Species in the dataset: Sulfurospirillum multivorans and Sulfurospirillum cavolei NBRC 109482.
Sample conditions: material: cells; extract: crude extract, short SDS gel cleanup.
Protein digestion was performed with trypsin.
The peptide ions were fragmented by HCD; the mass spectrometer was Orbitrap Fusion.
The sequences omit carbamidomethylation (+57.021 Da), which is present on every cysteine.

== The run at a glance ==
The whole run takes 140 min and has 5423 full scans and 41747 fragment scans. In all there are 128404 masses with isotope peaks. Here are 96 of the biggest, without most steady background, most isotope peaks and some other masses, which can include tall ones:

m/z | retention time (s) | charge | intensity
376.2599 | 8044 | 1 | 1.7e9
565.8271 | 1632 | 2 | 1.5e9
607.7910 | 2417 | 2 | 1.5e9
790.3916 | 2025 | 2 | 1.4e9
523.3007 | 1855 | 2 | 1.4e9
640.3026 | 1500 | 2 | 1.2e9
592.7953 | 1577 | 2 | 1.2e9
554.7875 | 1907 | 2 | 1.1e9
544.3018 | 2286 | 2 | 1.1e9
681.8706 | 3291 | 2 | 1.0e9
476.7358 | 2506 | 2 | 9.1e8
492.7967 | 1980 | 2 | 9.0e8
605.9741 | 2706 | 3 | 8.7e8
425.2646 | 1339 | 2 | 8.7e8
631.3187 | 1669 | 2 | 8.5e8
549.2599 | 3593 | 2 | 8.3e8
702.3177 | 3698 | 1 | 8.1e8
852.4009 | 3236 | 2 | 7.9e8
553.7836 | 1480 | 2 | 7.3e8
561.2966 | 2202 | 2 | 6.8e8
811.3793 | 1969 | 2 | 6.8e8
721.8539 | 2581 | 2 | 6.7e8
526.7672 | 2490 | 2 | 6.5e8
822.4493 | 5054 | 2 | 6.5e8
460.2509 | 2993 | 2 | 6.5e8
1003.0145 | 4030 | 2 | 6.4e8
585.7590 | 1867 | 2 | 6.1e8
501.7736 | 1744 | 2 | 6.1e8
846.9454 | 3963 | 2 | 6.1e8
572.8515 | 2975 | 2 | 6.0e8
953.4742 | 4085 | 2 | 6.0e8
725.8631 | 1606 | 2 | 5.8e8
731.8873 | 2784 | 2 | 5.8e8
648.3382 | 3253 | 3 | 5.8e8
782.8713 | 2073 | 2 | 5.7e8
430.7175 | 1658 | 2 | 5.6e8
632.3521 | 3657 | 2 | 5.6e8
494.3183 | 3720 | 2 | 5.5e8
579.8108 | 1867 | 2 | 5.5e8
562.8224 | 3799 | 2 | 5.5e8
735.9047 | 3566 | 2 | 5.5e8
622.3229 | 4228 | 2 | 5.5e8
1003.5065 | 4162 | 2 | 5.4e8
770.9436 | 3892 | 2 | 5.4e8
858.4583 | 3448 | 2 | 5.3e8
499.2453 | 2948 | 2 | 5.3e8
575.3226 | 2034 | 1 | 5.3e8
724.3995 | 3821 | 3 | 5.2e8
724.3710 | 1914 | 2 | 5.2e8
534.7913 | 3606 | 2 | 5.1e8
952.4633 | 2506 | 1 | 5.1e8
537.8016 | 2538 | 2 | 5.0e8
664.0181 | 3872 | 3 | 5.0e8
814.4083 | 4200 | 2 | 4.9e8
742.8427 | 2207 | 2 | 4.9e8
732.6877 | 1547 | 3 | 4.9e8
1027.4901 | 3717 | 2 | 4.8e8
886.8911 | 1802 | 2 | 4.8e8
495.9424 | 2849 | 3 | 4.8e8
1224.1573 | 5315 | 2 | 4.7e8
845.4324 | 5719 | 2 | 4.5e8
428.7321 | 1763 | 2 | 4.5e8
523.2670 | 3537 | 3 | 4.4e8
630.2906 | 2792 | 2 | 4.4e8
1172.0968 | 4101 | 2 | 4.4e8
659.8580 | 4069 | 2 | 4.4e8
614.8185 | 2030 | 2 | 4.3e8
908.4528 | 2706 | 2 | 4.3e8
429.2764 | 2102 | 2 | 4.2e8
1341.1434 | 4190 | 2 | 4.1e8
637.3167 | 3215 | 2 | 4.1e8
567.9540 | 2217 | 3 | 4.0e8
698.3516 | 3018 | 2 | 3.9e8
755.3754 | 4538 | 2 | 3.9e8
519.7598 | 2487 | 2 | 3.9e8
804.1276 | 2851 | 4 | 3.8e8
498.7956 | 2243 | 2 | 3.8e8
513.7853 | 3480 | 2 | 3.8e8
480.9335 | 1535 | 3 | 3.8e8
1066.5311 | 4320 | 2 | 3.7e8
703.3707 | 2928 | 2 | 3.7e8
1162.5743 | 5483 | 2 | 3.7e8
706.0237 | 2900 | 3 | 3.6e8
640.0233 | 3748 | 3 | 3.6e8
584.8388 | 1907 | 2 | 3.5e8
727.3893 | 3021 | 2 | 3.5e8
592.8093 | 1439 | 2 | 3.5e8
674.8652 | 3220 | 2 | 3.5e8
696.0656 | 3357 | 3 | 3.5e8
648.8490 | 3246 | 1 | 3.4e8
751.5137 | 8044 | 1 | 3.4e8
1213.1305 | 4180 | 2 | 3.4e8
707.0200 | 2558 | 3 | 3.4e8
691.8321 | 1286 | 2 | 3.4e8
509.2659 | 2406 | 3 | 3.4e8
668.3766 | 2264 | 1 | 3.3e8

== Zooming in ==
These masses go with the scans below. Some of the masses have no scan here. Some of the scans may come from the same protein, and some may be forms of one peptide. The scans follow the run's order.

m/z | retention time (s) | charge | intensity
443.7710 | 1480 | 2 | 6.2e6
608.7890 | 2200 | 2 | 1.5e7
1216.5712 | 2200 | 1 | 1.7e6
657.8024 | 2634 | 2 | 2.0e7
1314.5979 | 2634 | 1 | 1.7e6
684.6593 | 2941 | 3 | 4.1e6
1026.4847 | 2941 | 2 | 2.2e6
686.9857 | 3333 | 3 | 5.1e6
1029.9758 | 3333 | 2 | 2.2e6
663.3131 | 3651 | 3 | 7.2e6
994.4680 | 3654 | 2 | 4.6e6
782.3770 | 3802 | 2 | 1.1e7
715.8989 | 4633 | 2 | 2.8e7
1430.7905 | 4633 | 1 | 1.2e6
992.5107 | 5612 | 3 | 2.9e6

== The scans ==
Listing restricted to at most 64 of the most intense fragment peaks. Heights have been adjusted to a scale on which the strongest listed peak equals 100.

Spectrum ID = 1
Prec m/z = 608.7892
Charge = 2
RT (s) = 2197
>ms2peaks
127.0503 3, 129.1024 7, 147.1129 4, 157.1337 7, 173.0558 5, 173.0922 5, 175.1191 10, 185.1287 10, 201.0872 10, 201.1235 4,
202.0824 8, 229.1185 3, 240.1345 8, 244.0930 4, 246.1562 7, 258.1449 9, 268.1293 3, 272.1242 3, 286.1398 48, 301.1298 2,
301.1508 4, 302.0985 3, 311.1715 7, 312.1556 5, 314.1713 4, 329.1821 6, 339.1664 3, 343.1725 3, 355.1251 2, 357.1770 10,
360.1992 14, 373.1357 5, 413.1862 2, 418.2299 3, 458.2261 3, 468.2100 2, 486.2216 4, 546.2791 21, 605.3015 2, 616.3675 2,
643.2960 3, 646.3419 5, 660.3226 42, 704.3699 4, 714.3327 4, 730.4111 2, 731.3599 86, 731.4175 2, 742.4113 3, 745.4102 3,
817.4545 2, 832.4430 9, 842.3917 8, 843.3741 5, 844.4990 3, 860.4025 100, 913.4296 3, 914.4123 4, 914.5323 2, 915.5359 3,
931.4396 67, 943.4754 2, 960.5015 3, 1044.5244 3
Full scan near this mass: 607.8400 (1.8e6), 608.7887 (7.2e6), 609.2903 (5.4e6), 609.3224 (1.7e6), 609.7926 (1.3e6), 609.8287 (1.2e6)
Proposed peptide: GDLAEANWNAR, 99%
Protein: Transketolase (SMUL_2669, A0AA86AN61)
Peak labels: 860.4025 y7; 731.3599 y6; 931.4396 y8; 286.1398 b3; 660.3226 y5; 546.2791 y4; 360.1992 y3; 201.0872 internal-AE; 185.1287 internal-LA; 175.1191 y1; 357.1770 b4; 258.1449 a3; 842.3917 y7-H2O; 157.1337 internal-LA-CO; 246.1562 y2; 329.1821 a4; 173.0558 b2; 173.0922 internal-AE-CO; 843.3741 y7-NH3; 714.3327 y6-NH3; 314.1713 internal-LAE; 914.4123 y8-NH3; 201.1235 internal-DL-CO; 486.2216 b5; 643.2960 y5-NH3; 339.1664 b4-H2O; 1044.5244 y9; 458.2261 a5; 268.1293 b3-H2O; 343.1725 y3-NH3; 913.4296 y8-H2O; 229.1185 internal-DL; 272.1242 internal-AEA; 468.2100 b5-H2O; 301.1298 internal-NW
Likely also present: SNVAINPSSVVK (2+), giving 147.1129 y1; 202.0824 b2; 301.1508 b3; 616.3675 y6; 730.4111 y7; 914.5323 y9

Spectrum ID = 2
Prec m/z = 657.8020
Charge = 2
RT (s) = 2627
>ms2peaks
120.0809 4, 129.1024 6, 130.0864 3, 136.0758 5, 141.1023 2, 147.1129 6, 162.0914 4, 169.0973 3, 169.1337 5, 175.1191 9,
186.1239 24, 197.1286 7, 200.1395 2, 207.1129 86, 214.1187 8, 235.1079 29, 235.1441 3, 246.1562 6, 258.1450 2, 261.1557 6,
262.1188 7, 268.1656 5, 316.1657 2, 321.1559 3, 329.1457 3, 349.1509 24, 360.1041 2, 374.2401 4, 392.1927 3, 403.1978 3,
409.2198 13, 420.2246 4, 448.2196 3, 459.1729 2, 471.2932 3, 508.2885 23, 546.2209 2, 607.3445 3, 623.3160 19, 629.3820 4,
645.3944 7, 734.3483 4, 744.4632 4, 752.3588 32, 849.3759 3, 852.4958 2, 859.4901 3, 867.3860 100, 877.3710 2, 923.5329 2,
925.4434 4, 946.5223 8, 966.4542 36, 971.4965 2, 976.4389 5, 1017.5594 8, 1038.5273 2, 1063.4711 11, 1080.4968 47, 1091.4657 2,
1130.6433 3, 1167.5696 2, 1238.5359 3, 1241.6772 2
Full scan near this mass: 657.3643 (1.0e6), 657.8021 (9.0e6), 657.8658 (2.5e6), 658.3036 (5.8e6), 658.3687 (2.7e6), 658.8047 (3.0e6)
Proposed peptide: SFNVDEDVYAR, 99%
Protein: Transketolase (SMUL_2669, A0AA86AN61)
Peak labels: 867.3860 y7; 207.1129 a2; 1080.4968 y9; 966.4542 y8; 752.3588 y6; 235.1079 b2; 349.1509 b3; 186.1239 internal-NV-CO; 508.2885 y4; 623.3160 y5; 409.2198 y3; 1063.4711 y9-NH3; 175.1191 y1; 214.1187 internal-NV; 262.1188 internal-FN; 246.1562 y2; 136.0758 imm(Y); 420.2246 a4; 734.3483 y6-H2O; 120.0809 imm(F); 448.2196 b4; 849.3759 y7-H2O; 321.1559 a3; 329.1457 internal-NVD; 392.1927 y3-NH3; 459.1729 internal-VDED; 360.1041 internal-DED; 546.2209 b5-NH3

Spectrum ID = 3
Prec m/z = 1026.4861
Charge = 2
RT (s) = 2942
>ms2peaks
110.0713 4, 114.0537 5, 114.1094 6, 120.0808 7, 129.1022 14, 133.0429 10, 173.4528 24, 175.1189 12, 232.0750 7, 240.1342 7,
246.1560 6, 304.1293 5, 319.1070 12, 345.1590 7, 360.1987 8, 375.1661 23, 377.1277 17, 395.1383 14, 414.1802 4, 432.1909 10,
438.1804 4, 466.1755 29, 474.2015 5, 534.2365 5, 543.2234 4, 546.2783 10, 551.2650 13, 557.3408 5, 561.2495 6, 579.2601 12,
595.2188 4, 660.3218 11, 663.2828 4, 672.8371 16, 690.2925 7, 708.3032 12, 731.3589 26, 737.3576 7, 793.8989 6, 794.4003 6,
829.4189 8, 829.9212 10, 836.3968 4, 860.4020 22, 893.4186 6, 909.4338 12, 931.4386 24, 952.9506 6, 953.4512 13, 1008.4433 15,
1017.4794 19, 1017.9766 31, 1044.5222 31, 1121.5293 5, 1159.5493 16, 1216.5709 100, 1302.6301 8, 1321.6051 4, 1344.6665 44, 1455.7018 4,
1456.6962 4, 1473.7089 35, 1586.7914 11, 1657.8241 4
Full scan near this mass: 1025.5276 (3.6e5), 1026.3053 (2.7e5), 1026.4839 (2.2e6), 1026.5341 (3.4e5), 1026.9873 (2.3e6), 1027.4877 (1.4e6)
Against scan 1, this peptide measures about 835.39 Da heavier. Recurring here: scan 1's y2, y3, y4, y5, y6, y7, y8 and y9. Shifted by that mass: scan 1's b2 to 1008.4433 (b9 here), b3 to 1121.5293 (b10 here), b5 to 1321.6051 (b12 here).
Proposed peptide: FSCALEKGDLAEANWNAR, 99%
Protein: Transketolase (SMUL_2669, A0AA86AN61)
Peak labels: 1216.5709 y11; 1344.6665 y12; 1473.7089 y13; 1044.5222 y9; 1017.9766 parent-NH3++; 466.1755 b4; 731.3589 y6; 931.4386 y8; 860.4020 y7; 1017.4794 parent-H2O++; 377.1277 b3-H2O; 672.8371 y12++; 1159.5493 y10; 1008.4433 b9; 395.1383 b3; 551.2650 a5; 953.4512 y17++ iso1; 579.2601 b5; 708.3032 b6; 319.1070 internal-SCA; 175.1189 y1; 909.4338 y16++; 1586.7914 y14; 660.3218 y5; 829.9212 y15++ iso1; 133.0429 imm(C(cam)); 432.1909 internal-SCAL; 546.2783 y4; 829.4189 y15++; 360.1987 y3; 345.1590 internal-CAL; 120.0808 imm(F); 690.2925 b6-H2O; 737.3576 y13++; 232.0750 internal-CA; 794.4003 y14++ iso1; 952.9506 y17++; 793.8989 y14++; 246.1560 y2; 561.2495 b5-H2O; 893.4186 b8; 474.2015 internal-CALE; 1121.5293 b10; 1456.6962 y13-H2O iso1; 836.3968 b7; 1455.7018 y13-H2O; 1657.8241 y15; 1321.6051 b12; 438.1804 a4

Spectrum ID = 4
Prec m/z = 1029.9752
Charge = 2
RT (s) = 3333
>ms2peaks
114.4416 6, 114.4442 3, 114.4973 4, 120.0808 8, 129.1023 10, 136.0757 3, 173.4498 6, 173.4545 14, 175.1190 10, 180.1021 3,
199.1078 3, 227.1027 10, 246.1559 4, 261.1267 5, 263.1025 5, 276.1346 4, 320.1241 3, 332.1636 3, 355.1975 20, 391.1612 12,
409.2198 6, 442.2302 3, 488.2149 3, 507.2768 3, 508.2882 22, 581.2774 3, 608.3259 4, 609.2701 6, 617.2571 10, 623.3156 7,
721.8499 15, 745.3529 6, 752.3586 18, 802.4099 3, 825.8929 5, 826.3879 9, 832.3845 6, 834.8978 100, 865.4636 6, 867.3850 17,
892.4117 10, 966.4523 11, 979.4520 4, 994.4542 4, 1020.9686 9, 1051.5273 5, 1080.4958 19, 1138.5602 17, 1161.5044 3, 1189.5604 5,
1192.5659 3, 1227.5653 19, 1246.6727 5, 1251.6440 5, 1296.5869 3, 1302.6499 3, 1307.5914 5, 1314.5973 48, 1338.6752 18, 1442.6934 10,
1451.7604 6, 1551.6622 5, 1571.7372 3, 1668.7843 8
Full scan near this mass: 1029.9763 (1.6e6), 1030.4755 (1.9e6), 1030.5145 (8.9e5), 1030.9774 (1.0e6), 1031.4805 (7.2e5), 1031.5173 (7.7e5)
Compared with scan 2, this peptide measures about 744.35 Da heavier. Recurring here: that scan's y2, y3, y4, y5, y6, y7, y8 and y9. Shifted by that mass: that scan's b2 to 979.4520 (b9 here), b4 to 1192.5659 (b11 here).
Proposed peptide: AGFDPEKSFNVDEDVYAR, 99%
Protein: Transketolase (SMUL_2669, A0AA86AN61)
Peak labels: 834.8978 y14++; 1314.5973 y11; 508.2882 y4; 355.1975 internal-PEK; 1080.4958 y9; 1227.5653 y10; 752.3586 y6; 867.3850 y7; 721.8499 y12++; 391.1612 b4; 966.4523 y8; 892.4117 y15++; 617.2571 b6; 227.1027 internal-PE; 175.1190 y1; 1442.6934 y12; 1020.9686 parent-H2O++; 826.3879 y14-NH3++; 120.0808 imm(F); 1668.7843 y14; 623.3156 y5; 832.3845 b8; 409.2198 y3; 745.3529 b7; 1551.6622 b14; 263.1025 internal-FD; 825.8929 y14-H2O++; 1307.5914 b12; 994.4542 y17++; 979.4520 b9; 246.1559 y2; 276.1346 b3; 442.2302 internal-PEKS; 488.2149 b5; 136.0757 imm(Y); 1296.5869 y11-H2O; 199.1078 internal-PE-CO; 1192.5659 b11; 1571.7372 y13; 320.1241 internal-GFD
Likely also present: LM[+15.9949]ANYISISADGTVTGTTTK (2+), giving 261.1267 b2; 332.1636 b3; 507.2768 y5; 608.3259 y6; 609.2701 b5; 865.4636 y9; 1051.5273 y11; 1138.5602 y12; 1251.6440 y13; 1338.6752 y14; 1451.7604 y15

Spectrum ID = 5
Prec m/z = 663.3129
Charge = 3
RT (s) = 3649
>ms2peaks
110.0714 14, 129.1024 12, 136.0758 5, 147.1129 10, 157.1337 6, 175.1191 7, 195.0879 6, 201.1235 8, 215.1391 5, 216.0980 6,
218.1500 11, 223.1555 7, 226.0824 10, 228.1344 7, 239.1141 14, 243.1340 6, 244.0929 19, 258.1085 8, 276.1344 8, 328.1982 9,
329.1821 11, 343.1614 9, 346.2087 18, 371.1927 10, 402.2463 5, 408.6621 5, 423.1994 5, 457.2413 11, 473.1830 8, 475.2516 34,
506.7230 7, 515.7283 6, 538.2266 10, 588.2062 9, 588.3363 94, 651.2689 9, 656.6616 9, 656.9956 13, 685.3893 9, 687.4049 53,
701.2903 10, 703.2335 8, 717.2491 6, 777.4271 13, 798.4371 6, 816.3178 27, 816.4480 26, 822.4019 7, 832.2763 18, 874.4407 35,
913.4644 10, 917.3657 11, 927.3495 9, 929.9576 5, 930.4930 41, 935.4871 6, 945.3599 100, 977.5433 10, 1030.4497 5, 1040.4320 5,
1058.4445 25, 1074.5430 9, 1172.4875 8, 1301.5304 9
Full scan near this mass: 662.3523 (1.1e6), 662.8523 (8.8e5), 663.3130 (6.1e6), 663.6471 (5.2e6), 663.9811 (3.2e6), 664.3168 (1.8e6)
Proposed peptide: IDGHDYDEINEVLEQAK, 99%
Protein: Transketolase (SMUL_2669, A0AA86AN61)
Peak labels: 945.3599 b8; 588.3363 y5; 687.4049 y6; 930.4930 y8; 475.2516 y4; 816.3178 b7; 816.4480 y7; 1058.4445 b9; 244.0929 internal-NE; 346.2087 y3; 110.0714 imm(H); 129.1024 y1-H2O; 218.1500 y2; 917.3657 a8; 329.1821 y3-NH3; 457.2413 y4-H2O; 538.2266 b5; 371.1927 internal-LEQ; 913.4644 y8-NH3; 226.0824 internal-NE-H2O; 147.1129 y1; 701.2903 b6; 927.3495 b8-H2O; 328.1982 y3-H2O; 651.2689 b11++; 343.1614 internal-NEV; 1301.5304 b11; 473.1830 b8++; 258.1085 internal-EQ; 1172.4875 b10; 201.1235 a2; 228.1344 internal-IN; 216.0980 internal-NE-CO; 243.1340 internal-EI; 195.0879 internal-GH; 798.4371 y7-H2O; 423.1994 b4; 408.6621 b7++; 215.1391 internal-EI-CO; 1040.4320 b9-H2O; 1030.4497 a9; 136.0758 imm(Y)

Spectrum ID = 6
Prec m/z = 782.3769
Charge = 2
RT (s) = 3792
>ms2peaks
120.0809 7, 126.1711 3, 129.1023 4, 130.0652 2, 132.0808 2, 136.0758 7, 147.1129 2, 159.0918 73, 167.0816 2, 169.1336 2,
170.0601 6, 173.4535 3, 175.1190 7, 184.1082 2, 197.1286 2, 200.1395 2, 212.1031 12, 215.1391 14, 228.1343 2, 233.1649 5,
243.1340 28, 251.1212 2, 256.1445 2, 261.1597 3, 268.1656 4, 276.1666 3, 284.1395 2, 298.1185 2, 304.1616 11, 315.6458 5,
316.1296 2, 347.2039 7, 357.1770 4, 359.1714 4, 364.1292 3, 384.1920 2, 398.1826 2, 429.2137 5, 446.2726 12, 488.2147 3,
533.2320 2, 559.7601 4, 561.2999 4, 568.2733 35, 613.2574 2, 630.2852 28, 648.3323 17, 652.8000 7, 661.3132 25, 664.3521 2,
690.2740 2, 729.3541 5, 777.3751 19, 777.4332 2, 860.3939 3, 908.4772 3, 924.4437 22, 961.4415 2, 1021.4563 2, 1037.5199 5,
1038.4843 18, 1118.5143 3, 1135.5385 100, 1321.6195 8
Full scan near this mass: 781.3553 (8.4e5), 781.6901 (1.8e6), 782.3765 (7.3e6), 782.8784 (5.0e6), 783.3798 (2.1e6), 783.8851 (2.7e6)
Proposed peptide: IEWPNFESDVATR, 99%
Protein: Transketolase (SMUL_2669, A0AA86AN61)
Peak labels: 1135.5385 y10; 159.0918 imm(W); 568.2733 y10++; 243.1340 b2; 661.3132 y11++; 924.4437 y8; 777.3751 y7; 1038.4843 y9; 648.3323 y6; 215.1391 a2; 446.2726 y4; 212.1031 internal-PN; 1321.6195 y11; 652.8000 y11-NH3++; 347.2039 y3; 120.0809 imm(F); 175.1190 y1; 429.2137 b3; 561.2999 y5; 359.1714 internal-PNF; 559.7601 y10-NH3++; 1118.5143 y10-NH3; 488.2147 internal-PNFE; 276.1666 y2; 316.1296 internal-EW; 284.1395 internal-WP; 298.1185 internal-EW-H2O; 1021.4563 y9-NH3; 256.1445 internal-WP-CO; 398.1826 internal-WPN; 690.2740 internal-PNFESD; 184.1082 internal-PN-CO

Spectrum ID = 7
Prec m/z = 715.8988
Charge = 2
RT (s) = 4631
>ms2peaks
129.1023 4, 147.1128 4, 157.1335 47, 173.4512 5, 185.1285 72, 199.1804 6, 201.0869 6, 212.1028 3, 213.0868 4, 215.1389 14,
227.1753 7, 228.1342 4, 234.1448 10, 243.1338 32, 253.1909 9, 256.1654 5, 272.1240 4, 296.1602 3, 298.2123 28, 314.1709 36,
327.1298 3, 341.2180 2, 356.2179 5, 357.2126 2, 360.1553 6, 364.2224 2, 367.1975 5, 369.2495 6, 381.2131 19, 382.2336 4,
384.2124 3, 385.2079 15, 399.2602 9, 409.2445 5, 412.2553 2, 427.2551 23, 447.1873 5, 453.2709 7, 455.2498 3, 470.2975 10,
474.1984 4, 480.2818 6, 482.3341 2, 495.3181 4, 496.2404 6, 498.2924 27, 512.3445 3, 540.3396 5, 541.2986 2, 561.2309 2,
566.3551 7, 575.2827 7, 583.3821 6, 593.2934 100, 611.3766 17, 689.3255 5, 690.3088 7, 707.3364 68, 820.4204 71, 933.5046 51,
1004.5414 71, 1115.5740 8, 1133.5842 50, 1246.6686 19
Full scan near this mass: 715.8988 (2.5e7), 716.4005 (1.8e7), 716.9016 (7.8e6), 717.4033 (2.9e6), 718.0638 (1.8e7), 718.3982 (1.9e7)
Proposed peptide: ALLEALLNPDFSK, 99%
Protein: Transketolase (SMUL_2669, A0AA86AN61)
Peak labels: 593.2934 y5; 185.1285 b2; 1004.5414 y9; 820.4204 y7; 707.3364 y6; 933.5046 y8; 1133.5842 y10; 157.1335 a2; 314.1709 internal-LEA; 243.1338 internal-LE; 298.2123 b3; 498.2924 b5; 427.2551 b4; 1246.6686 y11; 381.2131 y3; 611.3766 b6; 215.1389 internal-LE-CO; 234.1448 y2; 470.2975 a5; 399.2602 a4; 1115.5740 y10-H2O; 575.2827 y5-H2O; 690.3088 y6-NH3; 227.1753 internal-LL; 496.2404 y4; 583.3821 a6; 201.0869 internal-EA; 360.1553 internal-PDF; 199.1804 internal-LL-CO; 480.2818 b5-H2O; 356.2179 internal-LLE; 447.1873 internal-PDFS; 409.2445 b4-H2O; 689.3255 y6-H2O; 147.1128 y1; 474.1984 internal-NPDF; 228.1342 internal-LN; 213.0868 internal-PD; 129.1023 y1-H2O; 296.1602 internal-LEA-H2O; 212.1028 internal-NP; 327.1298 internal-NPD; 341.2180 internal-LLN; 412.2553 internal-ALLN

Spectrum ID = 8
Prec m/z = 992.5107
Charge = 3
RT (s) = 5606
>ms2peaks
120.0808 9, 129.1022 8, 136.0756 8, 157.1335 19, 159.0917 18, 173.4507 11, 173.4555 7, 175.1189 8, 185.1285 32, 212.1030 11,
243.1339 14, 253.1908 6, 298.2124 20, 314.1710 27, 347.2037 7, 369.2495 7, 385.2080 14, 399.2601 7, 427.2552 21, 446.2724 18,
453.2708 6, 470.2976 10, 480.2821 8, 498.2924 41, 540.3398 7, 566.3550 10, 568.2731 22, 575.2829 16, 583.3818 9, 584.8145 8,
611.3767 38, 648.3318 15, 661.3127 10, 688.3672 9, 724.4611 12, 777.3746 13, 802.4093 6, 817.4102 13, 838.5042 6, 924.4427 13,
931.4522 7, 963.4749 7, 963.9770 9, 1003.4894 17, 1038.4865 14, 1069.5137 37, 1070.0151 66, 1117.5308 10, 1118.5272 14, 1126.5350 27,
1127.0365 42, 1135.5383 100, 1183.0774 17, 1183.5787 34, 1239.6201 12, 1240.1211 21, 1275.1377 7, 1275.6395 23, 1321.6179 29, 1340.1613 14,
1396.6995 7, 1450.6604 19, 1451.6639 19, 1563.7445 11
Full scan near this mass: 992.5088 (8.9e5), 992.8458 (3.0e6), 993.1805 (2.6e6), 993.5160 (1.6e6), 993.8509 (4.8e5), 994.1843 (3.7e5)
Relative to scan 6, the neutral mass is about 1411.77 Da heavier. Shared peaks include scan 6's y6, y7, y8, y9, y10, y10++, y11 and y11++.
Proposed peptide: ALLEALLNPDFSKIEWPNFESDVATR, 99%
Protein: Transketolase (SMUL_2669, A0AA86AN61)
Peak labels: 1135.5383 y10; 1070.0151 y18++ iso1; 1127.0365 y19++ iso1; 498.2924 b5; 611.3767 b6; 1069.5137 y18++; 1183.5787 y20++ iso1; 185.1285 b2; 1321.6179 y11; 1126.5350 y19++; 314.1710 internal-LEA; 568.2731 y10++; 1240.1211 y21++ iso1; 427.2552 b4; 298.2124 b3; 157.1335 a2; 1451.6639 y12 iso1; 1450.6604 y12; 446.2724 y4; 159.0917 imm(W); 1183.0774 y20++; 575.2829 internal-PDFSK; 648.3318 y6; 243.1339 internal-LE; 1038.4865 y9; 924.4427 y8; 777.3746 y7; 724.4611 b7; 1239.6201 y21++; 1563.7445 y13; 212.1030 internal-NP; 661.3127 y11++; 470.2976 a5; 1117.5308 y10-H2O; 688.3672 internal-PDFSKI; 120.0808 imm(F); 963.9770 y16++ iso1; 583.3818 a6; 175.1189 y1; 480.2821 b5-H2O; 347.2037 y3; 399.2601 a4; 963.4749 y16++; 1275.1377 y22++; 838.5042 b8

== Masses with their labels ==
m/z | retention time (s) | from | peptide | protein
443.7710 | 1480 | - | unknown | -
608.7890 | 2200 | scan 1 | GDLAEANWNAR | Transketolase (A0AA86AN61)
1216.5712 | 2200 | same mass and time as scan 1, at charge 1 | GDLAEANWNAR | Transketolase (A0AA86AN61)
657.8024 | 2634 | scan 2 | SFNVDEDVYAR | Transketolase (A0AA86AN61)
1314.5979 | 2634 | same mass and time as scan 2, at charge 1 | SFNVDEDVYAR | Transketolase (A0AA86AN61)
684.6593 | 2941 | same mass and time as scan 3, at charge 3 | FSCALEKGDLAEANWNAR | Transketolase (A0AA86AN61)
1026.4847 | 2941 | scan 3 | FSCALEKGDLAEANWNAR | Transketolase (A0AA86AN61)
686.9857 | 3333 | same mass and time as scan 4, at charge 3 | AGFDPEKSFNVDEDVYAR | Transketolase (A0AA86AN61)
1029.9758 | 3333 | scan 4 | AGFDPEKSFNVDEDVYAR | Transketolase (A0AA86AN61)
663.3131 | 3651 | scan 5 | IDGHDYDEINEVLEQAK | Transketolase (A0AA86AN61)
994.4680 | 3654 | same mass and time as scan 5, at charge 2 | IDGHDYDEINEVLEQAK | Transketolase (A0AA86AN61)
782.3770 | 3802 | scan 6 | IEWPNFESDVATR | Transketolase (A0AA86AN61)
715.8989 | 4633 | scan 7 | ALLEALLNPDFSK | Transketolase (A0AA86AN61)
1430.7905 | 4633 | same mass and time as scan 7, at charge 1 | ALLEALLNPDFSK | Transketolase (A0AA86AN61)
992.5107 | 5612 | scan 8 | ALLEALLNPDFSKIEWPNFESDVATR | Transketolase (A0AA86AN61)

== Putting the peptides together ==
- Scans 1, 2, 3, 4, 5, 6, 7 and 8: 8 peptides of Transketolase (SMUL_2669, A0AA86AN61). These scans cover residues 217-233, 277-312 and 323-348 of its 664 residues.